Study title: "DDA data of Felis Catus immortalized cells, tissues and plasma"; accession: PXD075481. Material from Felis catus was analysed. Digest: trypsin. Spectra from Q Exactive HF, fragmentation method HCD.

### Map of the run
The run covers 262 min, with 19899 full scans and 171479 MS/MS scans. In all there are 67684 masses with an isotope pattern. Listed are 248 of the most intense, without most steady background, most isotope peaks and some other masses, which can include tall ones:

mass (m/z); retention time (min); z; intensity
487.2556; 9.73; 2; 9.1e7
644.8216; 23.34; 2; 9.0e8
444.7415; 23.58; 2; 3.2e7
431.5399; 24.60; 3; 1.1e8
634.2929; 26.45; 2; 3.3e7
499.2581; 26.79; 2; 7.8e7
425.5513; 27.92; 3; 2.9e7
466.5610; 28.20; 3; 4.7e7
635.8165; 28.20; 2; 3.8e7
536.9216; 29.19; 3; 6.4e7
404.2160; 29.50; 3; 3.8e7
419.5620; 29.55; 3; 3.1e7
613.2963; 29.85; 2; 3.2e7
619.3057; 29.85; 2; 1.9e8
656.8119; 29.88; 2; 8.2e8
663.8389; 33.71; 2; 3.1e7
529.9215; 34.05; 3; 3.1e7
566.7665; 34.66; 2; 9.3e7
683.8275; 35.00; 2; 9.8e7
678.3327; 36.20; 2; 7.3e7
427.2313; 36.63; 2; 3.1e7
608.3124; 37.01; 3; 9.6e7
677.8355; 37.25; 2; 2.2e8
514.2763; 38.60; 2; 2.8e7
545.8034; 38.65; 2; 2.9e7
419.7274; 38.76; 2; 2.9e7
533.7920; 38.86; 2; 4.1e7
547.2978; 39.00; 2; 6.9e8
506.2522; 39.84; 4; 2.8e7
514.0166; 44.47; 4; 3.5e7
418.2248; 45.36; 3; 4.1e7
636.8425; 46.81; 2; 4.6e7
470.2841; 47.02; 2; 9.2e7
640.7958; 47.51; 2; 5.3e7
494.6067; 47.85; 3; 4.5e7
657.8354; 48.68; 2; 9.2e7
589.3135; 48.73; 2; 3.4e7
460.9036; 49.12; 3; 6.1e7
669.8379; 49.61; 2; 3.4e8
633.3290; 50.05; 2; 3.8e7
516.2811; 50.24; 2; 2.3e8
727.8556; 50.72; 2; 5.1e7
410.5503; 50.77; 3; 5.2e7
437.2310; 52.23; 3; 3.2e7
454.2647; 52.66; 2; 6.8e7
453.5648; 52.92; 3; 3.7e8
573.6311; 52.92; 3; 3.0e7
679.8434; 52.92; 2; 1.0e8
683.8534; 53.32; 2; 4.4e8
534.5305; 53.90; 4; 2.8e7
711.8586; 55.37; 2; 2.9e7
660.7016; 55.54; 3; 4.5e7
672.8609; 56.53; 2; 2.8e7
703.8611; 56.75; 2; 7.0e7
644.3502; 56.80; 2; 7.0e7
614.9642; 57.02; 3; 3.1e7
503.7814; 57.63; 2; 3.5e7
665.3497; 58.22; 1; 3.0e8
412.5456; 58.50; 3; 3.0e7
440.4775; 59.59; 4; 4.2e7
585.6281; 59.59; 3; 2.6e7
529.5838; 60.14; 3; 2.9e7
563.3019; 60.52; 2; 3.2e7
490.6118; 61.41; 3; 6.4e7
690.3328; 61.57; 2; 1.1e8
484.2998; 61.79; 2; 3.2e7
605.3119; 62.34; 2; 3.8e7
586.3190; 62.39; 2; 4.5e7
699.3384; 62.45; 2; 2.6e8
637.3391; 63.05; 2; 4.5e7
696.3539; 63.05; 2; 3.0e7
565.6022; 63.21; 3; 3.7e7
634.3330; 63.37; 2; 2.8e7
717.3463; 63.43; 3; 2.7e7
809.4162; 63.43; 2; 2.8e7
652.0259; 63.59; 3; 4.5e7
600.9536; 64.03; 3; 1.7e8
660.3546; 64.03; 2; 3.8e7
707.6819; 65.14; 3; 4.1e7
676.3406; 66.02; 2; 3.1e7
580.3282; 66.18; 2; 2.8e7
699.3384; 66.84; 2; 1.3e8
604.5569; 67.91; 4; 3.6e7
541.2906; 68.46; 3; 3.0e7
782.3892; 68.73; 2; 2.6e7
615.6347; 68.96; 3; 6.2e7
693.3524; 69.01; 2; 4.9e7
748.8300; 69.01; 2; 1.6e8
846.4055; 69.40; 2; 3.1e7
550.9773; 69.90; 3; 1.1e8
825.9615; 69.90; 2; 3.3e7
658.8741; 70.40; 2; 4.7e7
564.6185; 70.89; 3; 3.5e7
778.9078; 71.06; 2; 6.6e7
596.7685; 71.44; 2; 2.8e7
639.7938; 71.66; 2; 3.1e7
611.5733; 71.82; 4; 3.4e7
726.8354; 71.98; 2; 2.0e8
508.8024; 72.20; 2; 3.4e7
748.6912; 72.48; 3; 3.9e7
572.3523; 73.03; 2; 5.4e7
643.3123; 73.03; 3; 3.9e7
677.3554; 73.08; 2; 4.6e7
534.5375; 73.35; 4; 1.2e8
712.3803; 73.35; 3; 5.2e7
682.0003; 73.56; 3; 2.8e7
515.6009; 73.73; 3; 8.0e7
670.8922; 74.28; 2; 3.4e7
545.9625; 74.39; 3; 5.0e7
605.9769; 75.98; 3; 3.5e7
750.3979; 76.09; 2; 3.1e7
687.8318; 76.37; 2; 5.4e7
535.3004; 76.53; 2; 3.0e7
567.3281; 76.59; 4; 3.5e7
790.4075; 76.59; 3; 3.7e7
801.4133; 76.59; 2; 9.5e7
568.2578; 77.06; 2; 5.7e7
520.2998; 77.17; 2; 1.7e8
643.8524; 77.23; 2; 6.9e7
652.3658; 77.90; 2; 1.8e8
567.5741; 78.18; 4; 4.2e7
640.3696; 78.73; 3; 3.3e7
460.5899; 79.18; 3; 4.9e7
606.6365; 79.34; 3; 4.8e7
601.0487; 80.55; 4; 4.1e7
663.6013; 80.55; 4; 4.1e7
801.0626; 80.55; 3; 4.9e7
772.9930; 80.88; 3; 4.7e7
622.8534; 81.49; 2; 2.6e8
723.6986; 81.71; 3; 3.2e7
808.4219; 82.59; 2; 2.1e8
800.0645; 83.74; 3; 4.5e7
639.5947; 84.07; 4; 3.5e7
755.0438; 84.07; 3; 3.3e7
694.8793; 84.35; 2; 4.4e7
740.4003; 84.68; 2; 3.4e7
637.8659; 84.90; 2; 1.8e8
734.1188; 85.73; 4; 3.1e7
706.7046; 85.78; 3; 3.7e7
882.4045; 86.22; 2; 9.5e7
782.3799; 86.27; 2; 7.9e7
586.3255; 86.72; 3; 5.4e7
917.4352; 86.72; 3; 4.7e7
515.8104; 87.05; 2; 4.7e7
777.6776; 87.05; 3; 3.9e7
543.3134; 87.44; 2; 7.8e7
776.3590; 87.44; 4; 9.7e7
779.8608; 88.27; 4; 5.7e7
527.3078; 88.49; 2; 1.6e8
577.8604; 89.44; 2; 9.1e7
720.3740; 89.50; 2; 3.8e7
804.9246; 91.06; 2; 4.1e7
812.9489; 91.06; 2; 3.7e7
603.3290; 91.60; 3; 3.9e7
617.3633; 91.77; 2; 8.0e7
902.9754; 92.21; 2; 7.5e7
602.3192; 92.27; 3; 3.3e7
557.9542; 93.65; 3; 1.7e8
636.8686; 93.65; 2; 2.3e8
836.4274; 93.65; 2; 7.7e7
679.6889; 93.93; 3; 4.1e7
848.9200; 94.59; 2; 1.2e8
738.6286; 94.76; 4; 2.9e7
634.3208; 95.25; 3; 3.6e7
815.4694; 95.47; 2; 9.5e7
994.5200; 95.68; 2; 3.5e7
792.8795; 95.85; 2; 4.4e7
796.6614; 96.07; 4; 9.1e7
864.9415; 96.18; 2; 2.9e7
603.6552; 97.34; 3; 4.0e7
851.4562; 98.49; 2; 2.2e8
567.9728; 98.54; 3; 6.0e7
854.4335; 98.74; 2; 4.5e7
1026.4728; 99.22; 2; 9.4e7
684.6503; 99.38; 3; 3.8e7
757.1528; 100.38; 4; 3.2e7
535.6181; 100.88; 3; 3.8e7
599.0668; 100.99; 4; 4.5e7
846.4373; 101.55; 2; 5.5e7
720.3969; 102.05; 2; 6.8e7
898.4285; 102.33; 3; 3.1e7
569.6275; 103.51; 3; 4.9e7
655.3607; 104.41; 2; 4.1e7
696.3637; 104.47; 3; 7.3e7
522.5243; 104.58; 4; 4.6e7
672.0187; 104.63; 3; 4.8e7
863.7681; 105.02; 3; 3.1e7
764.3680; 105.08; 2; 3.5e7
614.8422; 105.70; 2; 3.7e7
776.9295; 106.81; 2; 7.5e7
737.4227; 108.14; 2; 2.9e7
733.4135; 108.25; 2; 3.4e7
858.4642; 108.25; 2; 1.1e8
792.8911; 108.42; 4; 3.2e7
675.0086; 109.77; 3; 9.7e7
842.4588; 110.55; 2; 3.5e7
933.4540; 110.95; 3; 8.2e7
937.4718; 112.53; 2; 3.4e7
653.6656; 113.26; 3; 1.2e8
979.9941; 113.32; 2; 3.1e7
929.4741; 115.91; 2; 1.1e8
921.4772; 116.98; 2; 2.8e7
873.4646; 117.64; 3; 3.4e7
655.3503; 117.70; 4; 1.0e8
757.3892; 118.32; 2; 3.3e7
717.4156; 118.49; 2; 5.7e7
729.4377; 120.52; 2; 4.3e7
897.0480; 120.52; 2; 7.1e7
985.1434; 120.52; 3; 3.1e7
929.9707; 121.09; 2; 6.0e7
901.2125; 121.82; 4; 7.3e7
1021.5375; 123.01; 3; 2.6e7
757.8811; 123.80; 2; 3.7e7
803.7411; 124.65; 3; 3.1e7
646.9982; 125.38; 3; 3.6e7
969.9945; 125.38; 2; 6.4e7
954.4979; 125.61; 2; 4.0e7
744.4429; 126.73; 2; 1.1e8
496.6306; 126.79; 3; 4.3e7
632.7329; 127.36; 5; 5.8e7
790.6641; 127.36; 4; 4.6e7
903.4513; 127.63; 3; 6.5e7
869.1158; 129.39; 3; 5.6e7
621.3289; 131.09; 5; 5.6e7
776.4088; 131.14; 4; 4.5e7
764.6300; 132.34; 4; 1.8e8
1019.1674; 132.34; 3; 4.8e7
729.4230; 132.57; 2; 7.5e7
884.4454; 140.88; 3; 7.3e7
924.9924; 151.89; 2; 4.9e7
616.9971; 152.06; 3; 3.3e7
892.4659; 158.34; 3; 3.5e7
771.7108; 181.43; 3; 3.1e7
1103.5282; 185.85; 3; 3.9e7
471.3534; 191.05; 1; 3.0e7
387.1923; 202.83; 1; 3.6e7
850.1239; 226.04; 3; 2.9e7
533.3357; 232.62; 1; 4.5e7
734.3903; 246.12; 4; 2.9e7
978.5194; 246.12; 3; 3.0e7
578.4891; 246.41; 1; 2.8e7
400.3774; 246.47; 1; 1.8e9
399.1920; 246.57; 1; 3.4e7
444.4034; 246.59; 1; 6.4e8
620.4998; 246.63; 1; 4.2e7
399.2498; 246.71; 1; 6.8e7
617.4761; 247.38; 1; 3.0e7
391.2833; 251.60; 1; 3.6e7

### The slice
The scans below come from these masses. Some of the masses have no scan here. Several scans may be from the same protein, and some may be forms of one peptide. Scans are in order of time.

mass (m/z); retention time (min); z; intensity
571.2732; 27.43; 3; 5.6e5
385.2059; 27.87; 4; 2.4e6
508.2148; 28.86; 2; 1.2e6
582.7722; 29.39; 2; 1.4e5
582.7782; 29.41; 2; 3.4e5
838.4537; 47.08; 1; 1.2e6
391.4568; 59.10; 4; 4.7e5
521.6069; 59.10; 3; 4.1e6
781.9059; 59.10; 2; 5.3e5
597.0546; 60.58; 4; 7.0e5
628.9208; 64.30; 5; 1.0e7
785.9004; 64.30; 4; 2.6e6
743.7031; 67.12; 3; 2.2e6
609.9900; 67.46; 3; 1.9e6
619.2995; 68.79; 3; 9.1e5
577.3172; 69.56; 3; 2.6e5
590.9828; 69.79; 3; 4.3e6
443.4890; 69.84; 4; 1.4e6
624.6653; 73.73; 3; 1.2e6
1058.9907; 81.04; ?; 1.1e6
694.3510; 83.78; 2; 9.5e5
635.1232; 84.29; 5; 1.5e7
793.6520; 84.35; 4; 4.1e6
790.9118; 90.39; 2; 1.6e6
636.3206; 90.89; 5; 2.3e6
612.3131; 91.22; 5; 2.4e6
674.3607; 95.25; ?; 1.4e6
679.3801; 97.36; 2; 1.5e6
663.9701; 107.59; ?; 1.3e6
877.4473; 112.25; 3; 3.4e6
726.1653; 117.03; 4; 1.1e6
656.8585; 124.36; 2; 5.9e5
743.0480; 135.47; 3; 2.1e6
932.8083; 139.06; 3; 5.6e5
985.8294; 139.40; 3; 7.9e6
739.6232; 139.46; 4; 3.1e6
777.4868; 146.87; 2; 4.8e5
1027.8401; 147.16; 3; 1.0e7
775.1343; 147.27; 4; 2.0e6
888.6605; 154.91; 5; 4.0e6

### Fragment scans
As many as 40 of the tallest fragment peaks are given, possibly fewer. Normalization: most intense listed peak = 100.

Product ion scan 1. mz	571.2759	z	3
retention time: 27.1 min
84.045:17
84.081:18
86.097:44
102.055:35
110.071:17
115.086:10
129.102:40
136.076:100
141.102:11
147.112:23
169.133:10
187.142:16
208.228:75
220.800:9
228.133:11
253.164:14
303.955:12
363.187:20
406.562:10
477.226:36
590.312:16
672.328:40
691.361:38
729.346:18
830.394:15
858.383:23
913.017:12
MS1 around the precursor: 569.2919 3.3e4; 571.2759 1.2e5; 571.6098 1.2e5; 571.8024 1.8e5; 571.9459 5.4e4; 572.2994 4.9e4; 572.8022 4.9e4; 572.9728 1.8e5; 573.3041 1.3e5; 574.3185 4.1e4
Top candidate: LRTEGDGEYTLNSEK (prob. 99%)
Source protein: Haptoglobin (E3UTY9)
Fragment ions: 84.045 is immonium E-H2O, 84.081 is immonium K-NH3, 86.097 is immonium L/I, 102.055 is immonium E, 129.102 is y1-H2O, 136.076 is immonium Y, 147.112 is y1, 228.133 is internal-LN, 253.164 is b2-NH3, 363.187 is y3, 477.226 is y4, 590.312 is y5, 672.328 is b6, 691.361 is y6, 729.346 is b7, 830.394 is a8, 858.383 is b8

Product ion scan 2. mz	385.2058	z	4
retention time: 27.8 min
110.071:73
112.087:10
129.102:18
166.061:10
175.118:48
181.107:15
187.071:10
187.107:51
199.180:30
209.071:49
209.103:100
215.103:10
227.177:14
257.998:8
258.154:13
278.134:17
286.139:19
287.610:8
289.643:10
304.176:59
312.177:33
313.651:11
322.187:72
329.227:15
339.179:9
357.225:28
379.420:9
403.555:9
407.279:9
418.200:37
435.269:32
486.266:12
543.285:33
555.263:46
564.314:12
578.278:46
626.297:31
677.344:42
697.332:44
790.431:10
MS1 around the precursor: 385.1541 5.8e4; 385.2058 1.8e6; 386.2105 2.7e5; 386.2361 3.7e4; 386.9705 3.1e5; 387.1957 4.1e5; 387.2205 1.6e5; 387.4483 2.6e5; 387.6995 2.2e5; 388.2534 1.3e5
Top candidate: unidentified

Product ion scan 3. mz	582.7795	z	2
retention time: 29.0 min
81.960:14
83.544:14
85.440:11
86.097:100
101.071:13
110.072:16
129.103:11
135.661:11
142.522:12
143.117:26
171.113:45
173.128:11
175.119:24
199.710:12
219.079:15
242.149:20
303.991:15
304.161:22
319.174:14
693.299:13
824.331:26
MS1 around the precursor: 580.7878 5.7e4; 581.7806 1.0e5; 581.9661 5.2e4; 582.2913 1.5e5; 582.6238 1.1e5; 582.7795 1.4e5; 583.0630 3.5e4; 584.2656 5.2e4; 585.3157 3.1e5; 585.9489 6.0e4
Top candidate: VAAVMC[+57.0215]VDSGR (prob. 99%)
Source protein: Oxysterol-binding protein (OSBPL2, A0ABI7WGH1)
Fragment ions: 143.117 is a2, 171.113 is b2, 175.119 is y1, 242.149 is b3, 319.174 is y3, 693.299 is y6, 824.331 is y7

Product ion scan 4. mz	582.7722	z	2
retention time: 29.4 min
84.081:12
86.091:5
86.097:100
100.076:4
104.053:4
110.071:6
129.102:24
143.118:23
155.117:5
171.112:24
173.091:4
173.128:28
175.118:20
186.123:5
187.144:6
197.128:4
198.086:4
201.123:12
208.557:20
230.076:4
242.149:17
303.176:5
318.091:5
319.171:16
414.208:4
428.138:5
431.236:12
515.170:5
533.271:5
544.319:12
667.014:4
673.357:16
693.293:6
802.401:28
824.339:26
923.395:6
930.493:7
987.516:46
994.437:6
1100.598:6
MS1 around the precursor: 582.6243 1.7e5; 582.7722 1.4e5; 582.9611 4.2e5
Same precursor as scan 3 and at about the same time. The peaks in common include scan 3's b2, b3, y1, y3, y6 and y7.
Top candidate: VAAVMC[+57.0215]VDSGR (prob. 99%)
Source protein: Oxysterol-binding protein (OSBPL2, A0ABI7WGH1)
Fragment ions: 104.053 is immonium M, 143.118 is a2, 171.112 is b2, 175.118 is y1, 242.149 is b3, 319.171 is y3, 533.271 is y5, 693.293 is y6, 824.339 is y7, 923.395 is y8, 994.437 is y9
Another precursor seems to contribute: LSDDNTIGKEEIQQR/3 at m/z 582.62, with 201.123 is b2, 303.176 is y2, 431.236 is y3, 544.319 is y4, 673.357 is y5, 802.401 is y6, 930.493 is y7, 987.516 is y8, 1100.598 is y9

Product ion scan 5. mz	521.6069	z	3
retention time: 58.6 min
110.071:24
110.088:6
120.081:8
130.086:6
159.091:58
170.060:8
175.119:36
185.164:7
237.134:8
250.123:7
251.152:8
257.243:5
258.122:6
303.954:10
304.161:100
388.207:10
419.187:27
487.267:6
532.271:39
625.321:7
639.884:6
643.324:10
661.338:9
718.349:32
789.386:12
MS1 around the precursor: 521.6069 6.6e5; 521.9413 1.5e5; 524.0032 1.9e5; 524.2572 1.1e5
Top candidate: LHHVSSLAWLDER (prob. 99%)
Source protein: WD repeat domain 1 (WDR1, A0ABI7ZXA9)
Fragment ions: 110.071 is immonium H, 159.091 is immonium W, 175.119 is y1, 237.134 is internal-HV, 251.152 is b2, 258.122 is internal-AW, 304.161 is y2, 388.207 is b3, 419.187 is y3, 532.271 is y4, 643.324 is b6-H2O, 661.338 is b6, 718.349 is y5, 789.386 is y6

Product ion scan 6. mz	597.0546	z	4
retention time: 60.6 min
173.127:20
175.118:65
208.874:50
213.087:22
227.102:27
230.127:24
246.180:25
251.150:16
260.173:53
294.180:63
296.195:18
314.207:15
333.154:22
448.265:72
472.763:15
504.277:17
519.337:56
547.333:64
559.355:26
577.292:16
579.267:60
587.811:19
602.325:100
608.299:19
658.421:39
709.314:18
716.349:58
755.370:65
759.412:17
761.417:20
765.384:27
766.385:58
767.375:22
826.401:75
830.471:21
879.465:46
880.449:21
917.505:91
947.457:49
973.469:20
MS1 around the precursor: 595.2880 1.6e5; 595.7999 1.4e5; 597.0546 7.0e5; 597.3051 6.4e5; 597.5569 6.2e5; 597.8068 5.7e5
Top candidate: RYKVPDGKPENQFAFNAEFK (prob. 90%)
Source protein: inorganic diphosphatase (PPA1, A0ABI7YW96)
Fragment ions: 294.180 is y2, 333.154 is internal-AFN, 448.265 is b3, 472.763 is b8(2+), 519.337 is a4, 547.333 is b4, 577.292 is b10-NH3(2+), 608.299 is y5, 755.370 is y6, 759.412 is b6, 826.401 is y7, 880.449 is b15-H2O(2+), 973.469 is y8

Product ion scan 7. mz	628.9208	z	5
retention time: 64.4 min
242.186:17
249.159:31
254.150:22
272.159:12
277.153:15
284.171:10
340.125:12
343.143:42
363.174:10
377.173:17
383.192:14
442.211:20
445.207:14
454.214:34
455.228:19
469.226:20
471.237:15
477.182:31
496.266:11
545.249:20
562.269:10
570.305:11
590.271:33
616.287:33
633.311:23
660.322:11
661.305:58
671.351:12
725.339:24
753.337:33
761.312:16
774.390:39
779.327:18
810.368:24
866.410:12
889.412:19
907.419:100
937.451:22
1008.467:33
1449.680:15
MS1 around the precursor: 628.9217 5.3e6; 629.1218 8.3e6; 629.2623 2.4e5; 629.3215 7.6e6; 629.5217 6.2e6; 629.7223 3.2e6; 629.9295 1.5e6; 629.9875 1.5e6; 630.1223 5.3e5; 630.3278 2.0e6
Top candidate: ALSDHHIYLEGTLLKPNMVTPGHAC[+57.0215]THK (prob. 90%)
Source protein: Fructose-bisphosphate aldolase (ALDOA, A0ABI7ZTN8)
Fragment ions: 242.186 is internal-LK, 249.159 is internal-IY-CO, 254.150 is b3-H2O, 272.159 is b3, 277.153 is internal-IY, 284.171 is y2, 340.125 is internal-SDH, 343.143 is internal-PNM, 377.173 is y6(2+), 442.211 is internal-PNMV, 445.207 is y8-H2O(2+), 454.214 is y8(2+), 469.226 is b8(2+), 471.237 is internal-KPNM, 477.182 is internal-SDHH, 545.249 is y4, 616.287 is y5, 633.311 is a6, 660.322 is b12-H2O(2+), 661.305 is b6, 725.339 is y13(2+), 753.337 is y6, 774.390 is b7, 810.368 is y7, 889.412 is y8-H2O, 907.419 is y8, 937.451 is b8, 1008.467 is y9, 1449.680 is y13

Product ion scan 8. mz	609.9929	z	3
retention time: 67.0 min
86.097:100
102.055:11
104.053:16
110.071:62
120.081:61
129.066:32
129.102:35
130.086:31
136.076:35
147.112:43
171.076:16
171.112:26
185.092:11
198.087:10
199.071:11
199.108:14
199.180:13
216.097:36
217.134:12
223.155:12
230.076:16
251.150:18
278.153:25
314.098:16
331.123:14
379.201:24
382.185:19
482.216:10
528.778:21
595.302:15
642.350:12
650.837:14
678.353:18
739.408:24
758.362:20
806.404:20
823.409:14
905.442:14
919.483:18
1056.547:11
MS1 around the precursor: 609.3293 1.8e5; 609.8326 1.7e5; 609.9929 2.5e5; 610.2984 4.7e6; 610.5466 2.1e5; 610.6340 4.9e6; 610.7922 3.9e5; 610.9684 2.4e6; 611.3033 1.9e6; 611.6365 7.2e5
Top candidate: IHAC[+57.0215]LYFIAPTGHSLK (prob. 99%)
Source protein: Septin (SEPTIN11, A0ABI8A103)
Fragment ions: 86.097 is immonium L/I, 110.071 is immonium H, 120.081 is immonium F, 129.102 is y1-H2O, 130.086 is y1-NH3, 136.076 is immonium Y, 147.112 is y1, 171.112 is internal-PT-CO, 199.108 is internal-PT, 223.155 is a2, 251.150 is b2, 482.216 is b4, 595.302 is b5, 642.350 is y6, 739.408 is y7, 758.362 is b6, 905.442 is b7

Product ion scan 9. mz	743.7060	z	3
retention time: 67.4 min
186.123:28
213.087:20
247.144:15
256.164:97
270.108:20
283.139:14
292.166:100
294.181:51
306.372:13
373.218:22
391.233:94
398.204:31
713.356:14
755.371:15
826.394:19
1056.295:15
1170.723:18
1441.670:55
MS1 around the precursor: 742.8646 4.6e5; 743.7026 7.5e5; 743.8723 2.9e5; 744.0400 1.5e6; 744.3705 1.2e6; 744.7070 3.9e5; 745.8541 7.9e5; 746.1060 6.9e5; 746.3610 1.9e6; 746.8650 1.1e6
Relative to scan 6, the neutral mass is about 156.09 Da lighter. Shared peaks include that scan's y2 and y6. Shifted by that mass: that scan's b3 to 292.166 (b2 here), b4 to 391.233 (b3 here).
Top candidate: YKVPDGKPENQFAFNAEFK (prob. 90%)
Source protein: inorganic diphosphatase (PPA1, A0ABI7YW96)
Fragment ions: 186.123 is internal-GK, 213.087 is internal-PD, 270.108 is internal-PDG, 292.166 is b2, 294.181 is y2, 373.218 is b3-H2O, 391.233 is b3, 398.204 is internal-PDGK, 755.371 is y6, 1441.670 is y12

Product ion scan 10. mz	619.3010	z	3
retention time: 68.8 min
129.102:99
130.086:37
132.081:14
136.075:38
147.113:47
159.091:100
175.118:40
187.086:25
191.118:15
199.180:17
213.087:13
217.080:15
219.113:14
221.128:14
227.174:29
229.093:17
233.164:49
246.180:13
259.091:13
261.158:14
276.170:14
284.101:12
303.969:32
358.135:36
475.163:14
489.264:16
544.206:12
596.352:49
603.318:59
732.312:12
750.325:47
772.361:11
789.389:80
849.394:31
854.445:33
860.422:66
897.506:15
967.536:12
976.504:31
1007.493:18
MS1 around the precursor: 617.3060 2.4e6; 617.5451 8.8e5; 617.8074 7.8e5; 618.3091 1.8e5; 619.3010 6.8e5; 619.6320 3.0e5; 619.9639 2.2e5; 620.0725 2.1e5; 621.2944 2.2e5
Top candidate: FKSEEEVFAWNNEVK (prob. 99%)
Source protein: aldehyde dehydrogenase (NAD(+)) (ALDH7A1, A0ABI7ZYH5)
Fragment ions: 129.102 is y1-H2O, 130.086 is y1-NH3, 147.113 is y1, 159.091 is immonium W, 191.118 is internal-FA-CO, 217.080 is internal-SE, 219.113 is internal-FA, 229.093 is internal-NN, 246.180 is y2, 259.091 is internal-EE, 276.170 is b2, 358.135 is internal-NNE, 475.163 is internal-SEEE, 489.264 is y4, 732.312 is b6-H2O, 750.325 is b6, 772.361 is y6-NH3, 789.389 is y6, 849.394 is b7, 860.422 is y7, 1007.493 is y8

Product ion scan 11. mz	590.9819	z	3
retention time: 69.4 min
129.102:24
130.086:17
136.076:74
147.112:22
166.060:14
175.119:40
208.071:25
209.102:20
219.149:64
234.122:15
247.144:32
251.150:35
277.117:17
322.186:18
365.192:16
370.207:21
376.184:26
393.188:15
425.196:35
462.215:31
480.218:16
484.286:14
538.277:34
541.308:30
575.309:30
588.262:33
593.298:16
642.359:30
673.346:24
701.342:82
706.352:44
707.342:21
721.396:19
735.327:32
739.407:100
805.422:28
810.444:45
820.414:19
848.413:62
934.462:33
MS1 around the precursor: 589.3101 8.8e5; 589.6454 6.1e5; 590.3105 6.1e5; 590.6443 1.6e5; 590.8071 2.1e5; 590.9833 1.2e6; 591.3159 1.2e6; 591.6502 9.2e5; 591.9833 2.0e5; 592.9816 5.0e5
Compared with scan 8, this peptide measures about 57.03 Da lighter. Recurring here: that scan's b2, y1, y6 and y7. Shifted by that mass: that scan's b5 to 538.277, b6 to 701.342, b7 to 848.413.
Top candidate: IHACLYFIAPTGHSLK (prob. 99%)
Source protein: Septin (SEPTIN11, A0ABI8A103)
Fragment ions: 129.102 is y1-H2O, 130.086 is y1-NH3, 136.076 is immonium Y, 147.112 is y1, 209.102 is internal-HA, 251.150 is b2, 322.186 is b3, 370.207 is y7(2+), 393.188 is internal-PTGH, 425.196 is b4, 480.218 is internal-PTGHS, 484.286 is y4, 538.277 is b5, 541.308 is y5, 593.298 is internal-PTGHSL, 642.359 is y6, 673.346 is a6, 701.342 is b6, 721.396 is y7-H2O, 739.407 is y7, 810.444 is y8, 820.414 is y15-H2O(2+), 848.413 is b7

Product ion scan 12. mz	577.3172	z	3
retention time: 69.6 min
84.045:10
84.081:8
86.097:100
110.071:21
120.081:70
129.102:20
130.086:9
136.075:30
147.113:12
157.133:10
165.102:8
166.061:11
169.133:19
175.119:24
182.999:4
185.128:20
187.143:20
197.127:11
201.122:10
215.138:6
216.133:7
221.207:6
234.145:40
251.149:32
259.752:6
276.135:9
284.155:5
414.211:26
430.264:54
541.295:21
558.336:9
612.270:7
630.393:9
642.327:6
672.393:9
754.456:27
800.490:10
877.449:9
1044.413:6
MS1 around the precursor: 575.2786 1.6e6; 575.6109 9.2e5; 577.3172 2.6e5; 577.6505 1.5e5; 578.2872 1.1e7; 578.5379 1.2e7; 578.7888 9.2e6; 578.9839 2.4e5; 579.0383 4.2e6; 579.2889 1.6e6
Top candidate: IHYLDTTTLIEPVSK (prob. 99%)
Source protein: Adapter molecule crk (CRK, A0ABI8AMH7)
Fragment ions: 84.045 is immonium E-H2O, 84.081 is immonium K-NH3, 86.097 is immonium L/I, 110.071 is immonium H, 129.102 is y1-H2O, 130.086 is y1-NH3, 136.075 is immonium Y, 147.113 is y1, 169.133 is internal-PV-CO, 187.143 is internal-TL-CO, 197.127 is internal-PV, 215.138 is internal-TL, 216.133 is y2-H2O, 234.145 is y2, 251.149 is b2, 414.211 is b3, 430.264 is y4, 541.295 is y5-H2O, 642.327 is b5, 672.393 is y6

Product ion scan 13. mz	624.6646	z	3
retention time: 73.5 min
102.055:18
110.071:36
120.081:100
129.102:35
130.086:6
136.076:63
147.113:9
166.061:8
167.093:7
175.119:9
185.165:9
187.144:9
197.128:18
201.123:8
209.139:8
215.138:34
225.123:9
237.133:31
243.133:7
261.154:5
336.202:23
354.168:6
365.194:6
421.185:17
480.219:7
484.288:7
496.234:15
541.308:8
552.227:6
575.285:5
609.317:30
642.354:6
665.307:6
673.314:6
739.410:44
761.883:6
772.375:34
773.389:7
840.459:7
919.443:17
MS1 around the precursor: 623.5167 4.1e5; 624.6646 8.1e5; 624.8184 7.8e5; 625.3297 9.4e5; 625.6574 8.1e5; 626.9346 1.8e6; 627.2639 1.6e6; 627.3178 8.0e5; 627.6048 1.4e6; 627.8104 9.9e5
Top candidate: VHVC[+57.0215]LYFITPTGHSLK (prob. 99%)
Source protein: Septin-type G domain-containing protein (SEPTIN8, A0ABI7ZP90)
Fragment ions: 110.071 is immonium H, 120.081 is immonium F, 129.102 is y1-H2O, 130.086 is y1-NH3, 136.076 is immonium Y, 147.113 is y1, 187.144 is internal-IT-CO, 197.128 is internal-IT-H2O, 201.123 is internal-SL, 209.139 is a2, 215.138 is internal-IT, 237.133 is b2, 336.202 is b3, 480.219 is internal-PTGHS, 484.288 is y4, 496.234 is b4, 541.308 is y5, 609.317 is b5, 642.354 is y6, 739.410 is y7, 772.375 is b6, 840.459 is y8, 919.443 is b7

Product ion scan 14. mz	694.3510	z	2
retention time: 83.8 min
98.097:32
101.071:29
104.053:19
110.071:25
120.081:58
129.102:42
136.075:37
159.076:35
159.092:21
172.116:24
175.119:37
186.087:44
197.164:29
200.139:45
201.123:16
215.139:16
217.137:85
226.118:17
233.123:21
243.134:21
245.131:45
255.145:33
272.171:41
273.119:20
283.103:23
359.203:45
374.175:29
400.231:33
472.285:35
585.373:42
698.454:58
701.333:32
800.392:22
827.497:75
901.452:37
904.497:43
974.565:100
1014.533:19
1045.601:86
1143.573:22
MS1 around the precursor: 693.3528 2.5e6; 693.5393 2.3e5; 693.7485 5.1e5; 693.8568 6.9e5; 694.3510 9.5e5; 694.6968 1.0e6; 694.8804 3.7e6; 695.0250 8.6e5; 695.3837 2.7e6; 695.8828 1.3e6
Top candidate: MLEITVWDQPR (prob. 99%)
Source protein: Regulating synaptic membrane exocytosis 1 (RIMS1, A0ABI7Y098)
Fragment ions: 101.071 is immonium Q, 104.053 is immonium M, 159.092 is immonium W, 175.119 is y1, 217.137 is a2, 245.131 is b2, 255.145 is y2-NH3, 272.171 is y2, 374.175 is b3, 400.231 is y3, 701.333 is y5, 901.452 is y7, 1014.533 is y8, 1143.573 is y9
Another precursor seems to contribute: ASGQAFELILSPR/2 at m/z 694.88, with 159.076 is b2, 359.203 is y3, 472.285 is y4, 585.373 is y5, 698.454 is y6, 827.497 is y7, 974.565 is y8, 1045.601 is y9

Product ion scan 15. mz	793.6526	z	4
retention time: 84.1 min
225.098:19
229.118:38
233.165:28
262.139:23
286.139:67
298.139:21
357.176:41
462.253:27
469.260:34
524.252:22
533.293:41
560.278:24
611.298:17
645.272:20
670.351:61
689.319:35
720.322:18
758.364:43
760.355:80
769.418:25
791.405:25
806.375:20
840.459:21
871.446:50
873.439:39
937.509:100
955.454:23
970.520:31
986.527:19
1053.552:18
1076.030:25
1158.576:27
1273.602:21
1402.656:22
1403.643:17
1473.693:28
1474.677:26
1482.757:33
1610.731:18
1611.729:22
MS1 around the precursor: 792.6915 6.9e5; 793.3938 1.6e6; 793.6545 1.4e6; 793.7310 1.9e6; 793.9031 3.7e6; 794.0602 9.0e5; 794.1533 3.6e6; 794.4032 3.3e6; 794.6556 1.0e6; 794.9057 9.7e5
Top candidate: FLSHC[+57.0215]LLVTLAC[+57.0215]HHPAEFTPAVHASLDK (prob. 90%)
Source protein: Hemoglobin subunit alpha (HBA, P07405) (or a close relative)
Fragment ions: 225.098 is internal-SH, 229.118 is internal-LD, 233.165 is a2, 262.139 is y2, 298.139 is internal-PAE, 462.253 is y4, 469.260 is y9(2+), 533.293 is y5, 670.351 is y6, 758.364 is b6, 769.418 is y7, 840.459 is y8, 871.446 is b7, 937.509 is y9, 970.520 is b8, 1053.552 is b9-H2O, 1482.757 is y14

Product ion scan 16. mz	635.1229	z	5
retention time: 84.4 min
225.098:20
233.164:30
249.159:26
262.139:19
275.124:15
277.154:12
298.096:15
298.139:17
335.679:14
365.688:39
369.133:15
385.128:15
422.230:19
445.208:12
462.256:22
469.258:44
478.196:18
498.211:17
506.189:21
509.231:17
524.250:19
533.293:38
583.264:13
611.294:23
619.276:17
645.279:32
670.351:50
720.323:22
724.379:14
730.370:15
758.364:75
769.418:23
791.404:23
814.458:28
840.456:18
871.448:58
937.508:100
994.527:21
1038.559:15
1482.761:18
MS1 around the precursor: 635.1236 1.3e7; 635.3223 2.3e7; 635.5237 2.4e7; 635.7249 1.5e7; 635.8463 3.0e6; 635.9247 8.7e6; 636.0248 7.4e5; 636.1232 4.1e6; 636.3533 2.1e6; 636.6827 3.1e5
Same neutral mass as scan 15, in a different charge state and at about the same time. Shared peaks include scan 15's y4, y5, y6, y7, y8, y9, y9(2+) and y14.
Top candidate: FLSHC[+57.0215]LLVTLAC[+57.0215]HHPAEFTPAVHASLDK (prob. 90%)
Source protein: Hemoglobin subunit alpha (HBA, P07405) (or a close relative)
Fragment ions: 225.098 is internal-SH, 233.164 is a2, 262.139 is y2, 275.124 is internal-HH, 298.096 is internal-HC[+57.0215], 298.139 is internal-PAE, 335.679 is y6(2+), 369.133 is internal-AC[+57.0215]H, 385.128 is internal-SHC[+57.0215], 445.208 is internal-PAEF, 462.256 is y4, 469.258 is y9(2+), 498.211 is internal-LSHC[+57.0215], 506.189 is internal-AC[+57.0215]HH, 533.293 is y5, 645.279 is b5, 670.351 is y6, 730.370 is a6, 758.364 is b6, 769.418 is y7, 840.456 is y8, 871.448 is b7, 937.508 is y9, 1038.559 is y10, 1482.761 is y14

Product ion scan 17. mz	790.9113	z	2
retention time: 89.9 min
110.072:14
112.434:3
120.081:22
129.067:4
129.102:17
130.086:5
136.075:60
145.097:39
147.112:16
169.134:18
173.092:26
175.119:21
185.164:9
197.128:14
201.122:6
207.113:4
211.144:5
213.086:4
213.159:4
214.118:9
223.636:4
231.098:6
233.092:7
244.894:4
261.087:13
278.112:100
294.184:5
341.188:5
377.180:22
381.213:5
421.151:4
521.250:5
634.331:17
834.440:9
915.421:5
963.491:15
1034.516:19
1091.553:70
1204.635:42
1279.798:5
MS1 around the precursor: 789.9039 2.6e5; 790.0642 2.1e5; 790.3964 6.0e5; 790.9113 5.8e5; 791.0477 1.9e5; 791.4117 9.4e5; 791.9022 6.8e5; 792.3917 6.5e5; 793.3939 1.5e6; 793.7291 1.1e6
Top candidate: YNVLGAETVISQMR (prob. 99%)
Source protein: Uncharacterized protein (HNRNPUL2, A0ABI7YLJ9)
Fragment ions: 129.067 is internal-GA, 136.075 is immonium Y, 175.119 is y1, 185.164 is internal-VL-CO, 201.122 is internal-TV, 213.086 is internal-ET-H2O, 213.159 is internal-VL, 214.118 is internal-NV, 231.098 is internal-ET, 261.087 is b2-NH3, 278.112 is b2, 377.180 is b3, 521.250 is y4, 634.331 is y5, 834.440 is y7, 963.491 is y8, 1034.516 is y9, 1091.553 is y10, 1204.635 is y11

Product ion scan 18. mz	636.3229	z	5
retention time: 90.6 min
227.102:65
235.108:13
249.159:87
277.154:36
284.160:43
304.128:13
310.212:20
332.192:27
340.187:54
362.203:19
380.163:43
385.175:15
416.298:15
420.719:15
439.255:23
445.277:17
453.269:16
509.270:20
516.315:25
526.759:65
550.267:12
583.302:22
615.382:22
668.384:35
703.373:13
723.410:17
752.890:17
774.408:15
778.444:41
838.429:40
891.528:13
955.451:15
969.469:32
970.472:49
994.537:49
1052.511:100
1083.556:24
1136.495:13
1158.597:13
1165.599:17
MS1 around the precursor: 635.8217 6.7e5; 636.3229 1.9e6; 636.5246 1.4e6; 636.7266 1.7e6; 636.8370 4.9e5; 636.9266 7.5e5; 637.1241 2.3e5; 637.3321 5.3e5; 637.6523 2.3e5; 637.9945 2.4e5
Top candidate: YASIC[+57.0215]QQN[+0.9840]GIVPIVEPEILPDGDHDLKR (prob. 70%)
Source protein: Fructose-bisphosphate aldolase (ALDOA, A0ABI7ZTN8), if the peptide is right
Fragment ions: 235.108 is b2, 304.128 is b3-H2O, 310.212 is internal-IVP, 340.187 is internal-PEI, 416.298 is y3, 420.719 is y7(2+), 439.255 is internal-PIVE, 453.269 is internal-PEIL, 526.759 is y9(2+), 583.302 is y10(2+), 668.384 is y5, 752.890 is y13(2+), 955.451 is y8, 1052.511 is y9, 1136.495 is b10, 1165.599 is y10

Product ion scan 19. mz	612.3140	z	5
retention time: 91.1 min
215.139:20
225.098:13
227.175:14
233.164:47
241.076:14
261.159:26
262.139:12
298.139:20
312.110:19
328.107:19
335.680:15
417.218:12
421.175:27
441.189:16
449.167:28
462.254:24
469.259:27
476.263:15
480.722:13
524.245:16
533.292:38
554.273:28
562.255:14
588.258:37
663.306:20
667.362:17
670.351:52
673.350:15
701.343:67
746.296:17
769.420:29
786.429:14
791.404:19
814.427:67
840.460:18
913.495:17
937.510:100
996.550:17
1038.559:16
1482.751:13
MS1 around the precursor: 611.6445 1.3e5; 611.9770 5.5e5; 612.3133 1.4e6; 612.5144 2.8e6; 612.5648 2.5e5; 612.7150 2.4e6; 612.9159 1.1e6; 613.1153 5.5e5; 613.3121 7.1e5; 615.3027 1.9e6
Relative to scan 16, this peptide measures about 114.04 Da lighter. Shared peaks include that scan's y6, y6(2+), y7, y8, y9, y9(2+), y10 and y14.
Top candidate: FLSHCLLVTLACHHPAEFTPAVHASLDK (prob. 99%)
Source protein: Hemoglobin subunit alpha (HBA, P07405) (or a close relative)
Fragment ions: 215.139 is internal-TL, 225.098 is internal-SH, 227.175 is internal-LL, 233.164 is a2, 241.076 is internal-HC, 261.159 is b2, 262.139 is y2, 298.139 is internal-PAE, 312.110 is internal-ACH, 328.107 is internal-SHC, 335.680 is y6(2+), 441.189 is internal-LSHC, 449.167 is internal-ACHH, 462.254 is y4, 469.259 is y9(2+), 476.263 is internal-PAVHA, 533.292 is y5, 588.258 is b5, 670.351 is y6, 673.350 is a6, 701.343 is b6, 769.420 is y7, 786.429 is a7, 814.427 is b7, 840.460 is y8, 913.495 is b8, 937.510 is y9, 1038.559 is y10, 1482.751 is y14

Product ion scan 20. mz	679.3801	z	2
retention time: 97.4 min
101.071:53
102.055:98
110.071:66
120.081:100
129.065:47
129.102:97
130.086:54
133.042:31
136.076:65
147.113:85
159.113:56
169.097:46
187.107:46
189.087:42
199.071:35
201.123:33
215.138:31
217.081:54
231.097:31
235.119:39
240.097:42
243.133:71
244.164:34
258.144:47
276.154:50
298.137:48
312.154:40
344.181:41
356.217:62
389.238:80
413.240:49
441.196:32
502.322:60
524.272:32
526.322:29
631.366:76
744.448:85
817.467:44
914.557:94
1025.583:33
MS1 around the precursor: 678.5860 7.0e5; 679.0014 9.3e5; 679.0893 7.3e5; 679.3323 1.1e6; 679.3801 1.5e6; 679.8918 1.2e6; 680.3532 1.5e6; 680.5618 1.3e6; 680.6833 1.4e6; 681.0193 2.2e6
Top candidate: VSEQGLIEILEK (prob. 99%)
Source protein: Programmed cell death 5 (PDCD5, A0ABI7W7V1)
Fragment ions: 101.071 is immonium Q, 102.055 is immonium E, 129.102 is y1-H2O, 130.086 is y1-NH3, 147.113 is y1, 159.113 is a2, 169.097 is b2-H2O, 187.107 is b2, 258.144 is y2-H2O, 276.154 is y2, 298.137 is b3-H2O, 356.217 is internal-LIE, 389.238 is y3, 413.240 is internal-GLIE, 502.322 is y4, 631.366 is y5, 744.448 is y6, 914.557 is y8, 1025.583 is y9-NH3

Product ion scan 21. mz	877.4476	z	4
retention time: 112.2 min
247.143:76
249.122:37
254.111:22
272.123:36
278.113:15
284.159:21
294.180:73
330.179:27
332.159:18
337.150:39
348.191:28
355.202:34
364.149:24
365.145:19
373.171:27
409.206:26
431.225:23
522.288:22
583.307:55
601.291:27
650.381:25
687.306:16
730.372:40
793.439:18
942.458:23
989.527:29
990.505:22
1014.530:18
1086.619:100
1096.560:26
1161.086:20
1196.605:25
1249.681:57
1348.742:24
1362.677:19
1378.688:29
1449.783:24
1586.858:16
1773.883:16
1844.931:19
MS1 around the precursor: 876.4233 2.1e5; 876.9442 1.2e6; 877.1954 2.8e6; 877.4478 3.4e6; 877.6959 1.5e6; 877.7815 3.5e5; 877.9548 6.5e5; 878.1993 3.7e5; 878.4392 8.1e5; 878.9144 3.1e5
Top candidate: VFTTSTISGGYAEYALAADHTVYPLPEKLDFK picked at isotope +2 (prob. 90%)
Source protein: Enoyl reductase (ER) domain-containing protein (CRYZ, A0ABI7XTE9)
Fragment ions: 247.143 is b2, 249.122 is internal-FT, 278.113 is internal-GGY, 294.180 is y2, 330.179 is b3-H2O, 348.191 is b3, 364.149 is internal-YAE, 365.145 is internal-SGGY, 409.206 is y3, 431.225 is b4-H2O, 522.288 is y4, 583.307 is internal-PEKLD, 650.381 is y5, 730.372 is internal-PEKLDF, 990.505 is y27(3+), 1014.530 is y18(2+), 1086.619 is y9, 1249.681 is y10, 1348.742 is y11, 1449.783 is y12, 1586.858 is y13

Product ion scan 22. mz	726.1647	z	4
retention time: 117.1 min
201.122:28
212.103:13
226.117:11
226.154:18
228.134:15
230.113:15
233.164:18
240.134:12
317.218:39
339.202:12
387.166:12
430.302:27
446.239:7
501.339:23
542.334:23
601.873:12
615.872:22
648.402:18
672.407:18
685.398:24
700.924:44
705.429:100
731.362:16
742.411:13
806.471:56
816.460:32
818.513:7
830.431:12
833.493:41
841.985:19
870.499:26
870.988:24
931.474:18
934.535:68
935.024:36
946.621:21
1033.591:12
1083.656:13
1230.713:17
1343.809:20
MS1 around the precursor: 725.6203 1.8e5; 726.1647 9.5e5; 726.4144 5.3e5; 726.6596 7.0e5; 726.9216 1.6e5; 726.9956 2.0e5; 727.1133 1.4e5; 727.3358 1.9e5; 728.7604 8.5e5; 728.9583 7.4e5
Top candidate: KPPQLVLGLHFLGPNAGEVTQGFALGIK (prob. 99%)
Source protein: thioredoxin-disulfide reductase (NADPH) (TXNRD2, A0ABI7ZI55)
Fragment ions: 201.122 is internal-VT, 212.103 is internal-PN, 226.117 is internal-PQ, 226.154 is b2, 230.113 is internal-TQ, 317.218 is y3, 339.202 is internal-PQL, 430.302 is y4, 501.339 is y5, 542.334 is b10(2+), 615.872 is b11(2+), 648.402 is y6, 672.407 is b12(2+), 700.924 is b13(2+), 705.429 is y7, 742.411 is y15-H2O(2+), 806.471 is b15(2+), 816.460 is y8-NH3, 833.493 is y8, 841.985 is b16(2+), 870.499 is b17(2+), 934.535 is y9, 935.024 is b18(2+), 946.621 is b9, 1033.591 is y10, 1083.656 is b10, 1230.713 is b11, 1343.809 is b12

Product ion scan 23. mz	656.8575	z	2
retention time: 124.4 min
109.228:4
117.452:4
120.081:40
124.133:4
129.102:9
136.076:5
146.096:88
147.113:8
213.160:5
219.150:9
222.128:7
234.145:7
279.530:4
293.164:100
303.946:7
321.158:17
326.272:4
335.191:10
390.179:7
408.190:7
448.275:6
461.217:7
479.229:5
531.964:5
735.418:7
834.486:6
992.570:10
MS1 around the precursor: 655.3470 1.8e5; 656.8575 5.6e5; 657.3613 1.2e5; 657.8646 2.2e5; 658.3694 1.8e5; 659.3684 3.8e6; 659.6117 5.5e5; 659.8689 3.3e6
Top candidate: [+26.0157]-FFSAVSTVLTSK (prob. 90%)
Source protein: Hemoglobin subunit alpha (HBA, P07405) (or a close relative)
Fragment ions: 120.081 is immonium F, 129.102 is y1-H2O, 146.096 is a1, 147.113 is y1, 213.160 is internal-VL, 234.145 is y2, 293.164 is a2, 321.158 is b2, 335.191 is y3, 390.179 is b3-H2O, 408.190 is b3, 448.275 is y4, 461.217 is b4-H2O, 479.229 is b4, 735.418 is y7, 834.486 is y8, 992.570 is y10

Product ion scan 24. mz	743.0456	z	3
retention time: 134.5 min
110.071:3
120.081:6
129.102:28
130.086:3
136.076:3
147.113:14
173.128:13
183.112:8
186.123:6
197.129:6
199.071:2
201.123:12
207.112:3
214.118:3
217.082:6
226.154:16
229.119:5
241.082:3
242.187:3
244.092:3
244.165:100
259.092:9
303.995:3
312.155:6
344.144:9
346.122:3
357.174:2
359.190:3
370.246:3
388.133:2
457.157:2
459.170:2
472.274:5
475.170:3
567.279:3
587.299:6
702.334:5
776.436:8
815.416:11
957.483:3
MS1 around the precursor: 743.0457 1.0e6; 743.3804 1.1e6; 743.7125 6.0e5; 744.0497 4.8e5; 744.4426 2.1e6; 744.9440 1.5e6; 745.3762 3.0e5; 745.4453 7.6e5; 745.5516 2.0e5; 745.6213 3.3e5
Top candidate: LSEEELKQLENVLDDLDPK (prob. 99%)
Source protein: Tropomodulin 2 (NANS, A0ABI7ZPZ1)
Fragment ions: 129.102 is y1-H2O, 130.086 is y1-NH3, 147.113 is y1, 173.128 is a2, 183.112 is b2-H2O, 186.123 is internal-NV-CO, 199.071 is internal-SE-H2O, 201.123 is b2, 214.118 is internal-NV, 217.082 is internal-SE, 226.154 is y2-H2O, 229.119 is internal-LD, 241.082 is internal-EE-H2O, 242.187 is internal-LK, 244.092 is internal-EN, 244.165 is y2, 259.092 is internal-EE, 312.155 is b3-H2O, 344.144 is internal-LDD, 346.122 is internal-SEE, 357.174 is internal-LEN, 359.190 is y3, 370.246 is internal-LKQ, 388.133 is internal-EEE, 459.170 is internal-DDLD, 472.274 is y4, 587.299 is y5, 702.334 is y6, 815.416 is y7, 957.483 is b8

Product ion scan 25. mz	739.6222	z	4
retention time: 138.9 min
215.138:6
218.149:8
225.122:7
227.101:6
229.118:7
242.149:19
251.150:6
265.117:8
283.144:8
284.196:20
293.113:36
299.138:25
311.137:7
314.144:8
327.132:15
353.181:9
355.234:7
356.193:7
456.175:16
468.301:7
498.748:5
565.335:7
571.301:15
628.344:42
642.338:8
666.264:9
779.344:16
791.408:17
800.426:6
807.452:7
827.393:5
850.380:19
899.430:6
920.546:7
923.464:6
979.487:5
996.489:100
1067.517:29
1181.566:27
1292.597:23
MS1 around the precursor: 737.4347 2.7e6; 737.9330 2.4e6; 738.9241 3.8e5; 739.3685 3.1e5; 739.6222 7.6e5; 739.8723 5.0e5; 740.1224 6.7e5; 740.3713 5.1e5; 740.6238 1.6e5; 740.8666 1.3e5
Top candidate: LGLALNYSVFYYEIQNAPEQACHLAK (prob. 90%)
Source protein: 14-3-3 domain-containing protein (YWHAG, A0ABI7WEA2)
Fragment ions: 218.149 is y2, 227.101 is internal-PE, 242.149 is internal-IQ, 251.150 is internal-HL, 265.117 is internal-YE-CO, 283.144 is internal-FY-CO, 284.196 is b3, 293.113 is internal-YE, 299.138 is internal-YY-CO, 311.137 is internal-FY, 314.144 is internal-QNA, 327.132 is internal-YY, 355.234 is b4, 356.193 is internal-IQN, 456.175 is internal-YYE, 498.748 is y9(2+), 565.335 is b6-NH3, 571.301 is y5, 642.338 is y6, 666.264 is internal-PEQACH, 899.430 is y8, 996.489 is y9, 1067.517 is y10, 1181.566 is y11, 1292.597 is y12-NH3

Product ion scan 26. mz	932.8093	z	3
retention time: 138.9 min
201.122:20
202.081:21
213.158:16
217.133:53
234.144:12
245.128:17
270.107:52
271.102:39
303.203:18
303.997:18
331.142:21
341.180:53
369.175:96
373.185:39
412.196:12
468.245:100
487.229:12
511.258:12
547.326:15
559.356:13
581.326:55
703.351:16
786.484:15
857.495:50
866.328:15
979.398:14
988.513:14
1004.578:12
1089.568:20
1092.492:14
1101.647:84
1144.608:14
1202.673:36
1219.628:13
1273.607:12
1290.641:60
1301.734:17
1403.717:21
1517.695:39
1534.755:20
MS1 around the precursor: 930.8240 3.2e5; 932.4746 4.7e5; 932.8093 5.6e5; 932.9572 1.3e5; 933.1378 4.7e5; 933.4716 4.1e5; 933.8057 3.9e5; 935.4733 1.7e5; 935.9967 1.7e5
Top candidate: [+26.0157]-AGDVVLVIPFQNPEEQDEGWLMGVK (prob. 40%)
Source protein: Bridging integrator 1 (BIN1, A0ABI7YY02), if the peptide is right
Fragment ions: 270.107 is b3, 303.203 is y3, 341.180 is a4, 369.175 is b4, 373.185 is internal-PFQ, 468.245 is b5, 487.229 is internal-PFQN, 547.326 is y5, 581.326 is b6, 1273.607 is y11-H2O, 1517.695 is y13

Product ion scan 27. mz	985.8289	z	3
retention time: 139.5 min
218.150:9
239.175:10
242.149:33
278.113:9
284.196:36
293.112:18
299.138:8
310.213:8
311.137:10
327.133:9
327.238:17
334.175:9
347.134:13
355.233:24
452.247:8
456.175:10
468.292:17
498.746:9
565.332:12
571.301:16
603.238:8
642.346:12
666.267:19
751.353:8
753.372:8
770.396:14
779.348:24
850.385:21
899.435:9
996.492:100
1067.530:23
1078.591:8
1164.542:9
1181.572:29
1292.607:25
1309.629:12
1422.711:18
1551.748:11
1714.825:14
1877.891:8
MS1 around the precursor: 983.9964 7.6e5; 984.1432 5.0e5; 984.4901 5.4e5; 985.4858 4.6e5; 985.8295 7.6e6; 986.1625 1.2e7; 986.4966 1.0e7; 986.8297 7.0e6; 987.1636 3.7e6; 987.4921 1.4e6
The same neutral mass as scan 25, at another charge. Shared peaks include scan 25's b4, y2, y5, y8, y9, y9(2+), y10 and y11.
Top candidate: LGLALNYSVFYYEIQNAPEQACHLAK (prob. 99%)
Source protein: 14-3-3 domain-containing protein (YWHAG, A0ABI7WEA2)
Fragment ions: 218.150 is y2, 242.149 is internal-IQ, 278.113 is internal-NY, 284.196 is b3, 293.112 is internal-YE, 299.138 is internal-YY-CO, 311.137 is internal-FY, 327.133 is internal-YY, 327.238 is a4, 334.175 is internal-SVF, 355.233 is b4, 456.175 is internal-YYE, 468.292 is y4, 498.746 is y9(2+), 565.332 is b6-NH3, 571.301 is y5, 666.267 is internal-PEQACH, 753.372 is y7-NH3, 770.396 is y7, 899.435 is y8, 996.492 is y9, 1067.530 is y10, 1078.591 is b10, 1164.542 is y11-NH3, 1181.572 is y11, 1292.607 is y12-NH3, 1309.629 is y12, 1422.711 is y13, 1551.748 is y14, 1714.825 is y15, 1877.891 is y16

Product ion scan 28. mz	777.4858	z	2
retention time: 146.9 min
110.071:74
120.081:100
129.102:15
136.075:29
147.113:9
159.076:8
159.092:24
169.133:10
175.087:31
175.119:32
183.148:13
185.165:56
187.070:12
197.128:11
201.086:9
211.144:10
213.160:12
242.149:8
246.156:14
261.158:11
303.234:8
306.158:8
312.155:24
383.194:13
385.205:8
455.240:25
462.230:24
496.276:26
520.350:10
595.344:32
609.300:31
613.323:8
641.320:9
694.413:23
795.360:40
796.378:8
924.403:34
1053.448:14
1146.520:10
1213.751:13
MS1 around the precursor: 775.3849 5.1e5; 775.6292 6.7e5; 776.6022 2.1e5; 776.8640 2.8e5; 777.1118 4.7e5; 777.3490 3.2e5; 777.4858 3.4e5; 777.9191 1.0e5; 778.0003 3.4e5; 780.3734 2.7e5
Top candidate: VLQPLEGVVVIIFK (prob. 90%)
Source protein: CD166 antigen (ALCAM, A0ABI7X3W5)
Fragment ions: 120.081 is immonium F, 129.102 is y1-H2O, 147.113 is y1, 185.165 is a2, 213.160 is b2, 385.205 is internal-EGVV, 496.276 is internal-PLEGV, 520.350 is y4, 595.344 is internal-PLEGVV, 1213.751 is y11
Another precursor seems to contribute: AFVHWYVGEGMEEGEFSEAR/3 at m/z 777.35, with 175.119 is y1, 246.156 is y2, 455.240 is b4, 462.230 is y4, 609.300 is y5, 641.320 is b5, 795.360 is y7, 924.403 is y8, 1053.448 is y9

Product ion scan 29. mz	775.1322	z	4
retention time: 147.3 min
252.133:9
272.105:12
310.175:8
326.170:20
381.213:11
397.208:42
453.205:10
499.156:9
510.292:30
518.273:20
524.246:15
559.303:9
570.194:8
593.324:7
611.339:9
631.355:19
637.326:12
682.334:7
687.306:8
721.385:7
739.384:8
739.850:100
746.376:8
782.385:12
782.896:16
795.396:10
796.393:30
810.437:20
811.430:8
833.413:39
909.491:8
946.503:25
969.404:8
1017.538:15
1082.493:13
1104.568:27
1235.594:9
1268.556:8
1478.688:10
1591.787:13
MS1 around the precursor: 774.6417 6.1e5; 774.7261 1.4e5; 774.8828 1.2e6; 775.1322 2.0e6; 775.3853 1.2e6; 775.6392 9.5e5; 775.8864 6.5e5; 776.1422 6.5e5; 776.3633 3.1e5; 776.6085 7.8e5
Top candidate: no peptide assigned

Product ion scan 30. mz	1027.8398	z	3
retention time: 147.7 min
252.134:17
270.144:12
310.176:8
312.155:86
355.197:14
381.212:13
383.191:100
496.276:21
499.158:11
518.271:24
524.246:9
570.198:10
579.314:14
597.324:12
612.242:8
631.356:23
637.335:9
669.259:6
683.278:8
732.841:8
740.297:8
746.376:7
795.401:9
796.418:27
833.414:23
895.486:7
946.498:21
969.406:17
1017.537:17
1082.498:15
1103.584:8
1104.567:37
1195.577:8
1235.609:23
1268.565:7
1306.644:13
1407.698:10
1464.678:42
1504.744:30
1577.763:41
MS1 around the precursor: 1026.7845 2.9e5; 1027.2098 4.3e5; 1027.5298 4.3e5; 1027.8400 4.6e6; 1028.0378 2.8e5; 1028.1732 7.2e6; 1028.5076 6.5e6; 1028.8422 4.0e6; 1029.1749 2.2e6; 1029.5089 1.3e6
Top candidate: [+26.0157]-VADALTQAVAHMDDLPTAMSALSDLHAYK (prob. 90%)
Source protein: Hemoglobin subunit alpha (HBA, P07405) (or a close relative)
Fragment ions: 252.134 is internal-PTA-H2O, 270.144 is internal-PTA, 310.176 is y2, 312.155 is b3, 355.197 is a4, 381.212 is y3, 383.191 is b4, 496.276 is b5, 499.158 is internal-HMDD, 518.271 is y4, 579.314 is b6-H2O, 597.324 is b6, 631.356 is y5, 732.841 is b14(2+), 746.376 is y6, 796.418 is b8, 833.414 is y7, 895.486 is b9, 946.498 is y8, 1017.537 is y9, 1103.584 is b11, 1104.567 is y10, 1235.609 is y11, 1306.644 is y12, 1407.698 is y13, 1464.678 is b14, 1504.744 is y14, 1577.763 is b15

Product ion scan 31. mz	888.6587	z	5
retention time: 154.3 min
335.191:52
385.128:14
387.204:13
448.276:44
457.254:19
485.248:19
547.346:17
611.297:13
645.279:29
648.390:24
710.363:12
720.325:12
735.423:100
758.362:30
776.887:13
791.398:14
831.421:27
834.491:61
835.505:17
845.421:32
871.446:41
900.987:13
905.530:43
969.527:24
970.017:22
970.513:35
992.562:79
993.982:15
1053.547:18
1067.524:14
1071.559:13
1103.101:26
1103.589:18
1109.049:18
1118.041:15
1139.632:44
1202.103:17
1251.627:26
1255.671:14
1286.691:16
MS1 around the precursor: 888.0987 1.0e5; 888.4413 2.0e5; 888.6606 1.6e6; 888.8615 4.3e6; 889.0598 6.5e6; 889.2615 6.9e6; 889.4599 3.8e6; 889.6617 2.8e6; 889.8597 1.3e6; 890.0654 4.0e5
Relative to scan 15, the neutral mass is about 1267.68 Da heavier. The peaks in common include that scan's b6, b7 and b8. Shifted by that mass, divided by the ion's charge: scan 15's y9(2+) to 1103.101 (y21(2+) here).
Top candidate: FLSHC[+57.0215]LLVTLAC[+57.0215]HHPAEFTPAVHASLDKFFSAVSTVLTSK (prob. 99%)
Source protein: Hemoglobin subunit alpha (HBA, P07405) (or a close relative)
Fragment ions: 335.191 is y3, 385.128 is internal-SHC[+57.0215], 387.204 is internal-C[+57.0215]LL, 448.276 is y4, 457.254 is a4, 485.248 is b4, 547.346 is y5, 645.279 is b5, 648.390 is y6, 735.423 is y7, 758.362 is b6, 776.887 is b13(2+), 834.491 is y8, 845.421 is b14(2+), 871.446 is b7, 900.987 is y17(2+), 905.530 is y9, 969.527 is y18(2+), 970.513 is b8, 992.562 is y10, 993.982 is b17(2+), 1053.547 is b9-H2O, 1067.524 is b18(2+), 1071.559 is b9, 1103.101 is y21(2+), 1109.049 is b19-H2O(2+), 1118.041 is b19(2+), 1139.632 is y11, 1202.103 is b21(2+), 1251.627 is b22(2+), 1255.671 is b11, 1286.691 is y12

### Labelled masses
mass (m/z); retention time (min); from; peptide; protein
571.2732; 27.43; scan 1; LRTEGDGEYTLNSEK; Haptoglobin (E3UTY9)
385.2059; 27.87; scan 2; unknown; -
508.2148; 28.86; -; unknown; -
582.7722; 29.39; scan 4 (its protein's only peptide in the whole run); VAAVMC[+57.0215]VDSGR; OSBPL2 (rests on one peptide)
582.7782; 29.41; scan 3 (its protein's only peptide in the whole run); VAAVMC[+57.0215]VDSGR; OSBPL2 (rests on one peptide)
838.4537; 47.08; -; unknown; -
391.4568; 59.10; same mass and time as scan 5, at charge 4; LHHVSSLAWLDER; WDR1
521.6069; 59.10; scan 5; LHHVSSLAWLDER; WDR1
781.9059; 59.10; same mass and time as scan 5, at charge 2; LHHVSSLAWLDER; WDR1
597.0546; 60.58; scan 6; RYKVPDGKPENQFAFNAEFK; PPA1
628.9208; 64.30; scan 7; ALSDHHIYLEGTLLKPNMVTPGHAC[+57.0215]THK; ALDOA
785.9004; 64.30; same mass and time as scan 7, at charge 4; ALSDHHIYLEGTLLKPNMVTPGHAC[+57.0215]THK; ALDOA
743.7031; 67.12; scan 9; YKVPDGKPENQFAFNAEFK; PPA1
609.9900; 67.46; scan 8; IHAC[+57.0215]LYFIAPTGHSLK; SEPTIN11
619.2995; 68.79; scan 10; FKSEEEVFAWNNEVK; ALDH7A1
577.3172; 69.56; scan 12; IHYLDTTTLIEPVSK; CRK
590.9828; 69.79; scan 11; IHACLYFIAPTGHSLK; SEPTIN11
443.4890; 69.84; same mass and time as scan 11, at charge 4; IHACLYFIAPTGHSLK; SEPTIN11
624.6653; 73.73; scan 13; VHVC[+57.0215]LYFITPTGHSLK; SEPTIN8
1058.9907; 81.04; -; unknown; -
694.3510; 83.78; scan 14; MLEITVWDQPR; RIMS1
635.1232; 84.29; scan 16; FLSHC[+57.0215]LLVTLAC[+57.0215]HHPAEFTPAVHASLDK; HBA (or a close relative)
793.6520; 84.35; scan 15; FLSHC[+57.0215]LLVTLAC[+57.0215]HHPAEFTPAVHASLDK; HBA (or a close relative)
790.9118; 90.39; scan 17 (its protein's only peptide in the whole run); YNVLGAETVISQMR; HNRNPUL2 (rests on one peptide)
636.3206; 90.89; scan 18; YASIC[+57.0215]QQN[+0.9840]GIVPIVEPEILPDGDHDLKR (uncertain); ALDOA, if the peptide is right
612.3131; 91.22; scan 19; FLSHCLLVTLACHHPAEFTPAVHASLDK; HBA (or a close relative)
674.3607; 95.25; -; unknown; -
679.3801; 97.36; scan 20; VSEQGLIEILEK; PDCD5
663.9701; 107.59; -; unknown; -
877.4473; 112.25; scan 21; VFTTSTISGGYAEYALAADHTVYPLPEKLDFK picked at isotope +2; CRYZ
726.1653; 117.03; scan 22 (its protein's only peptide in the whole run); KPPQLVLGLHFLGPNAGEVTQGFALGIK; TXNRD2 (rests on one peptide)
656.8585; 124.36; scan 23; [+26.0157]-FFSAVSTVLTSK; HBA (or a close relative)
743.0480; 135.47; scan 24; LSEEELKQLENVLDDLDPK; NANS
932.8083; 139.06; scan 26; [+26.0157]-AGDVVLVIPFQNPEEQDEGWLMGVK (only a guess); BIN1, if the peptide is right
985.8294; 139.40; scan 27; LGLALNYSVFYYEIQNAPEQACHLAK; YWHAG
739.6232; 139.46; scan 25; LGLALNYSVFYYEIQNAPEQACHLAK; YWHAG
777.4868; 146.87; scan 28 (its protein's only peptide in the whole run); VLQPLEGVVVIIFK; ALCAM (rests on one peptide)
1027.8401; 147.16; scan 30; [+26.0157]-VADALTQAVAHMDDLPTAMSALSDLHAYK; HBA (or a close relative)
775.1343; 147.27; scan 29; unknown; -
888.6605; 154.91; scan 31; FLSHC[+57.0215]LLVTLAC[+57.0215]HHPAEFTPAVHASLDKFFSAVSTVLTSK; HBA (or a close relative)

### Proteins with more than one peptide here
- Scans 6 and 9: 2 peptides of inorganic diphosphatase (PPA1, A0ABI7YW96). These scans cover residues 192-211 of its 289 residues.
- Scans 15, 16, 19, 23, 30 and 31: 4 peptides of Hemoglobin subunit alpha (HBA, P07405). These scans cover residues 62-90 and 100-139 of its 141 residues.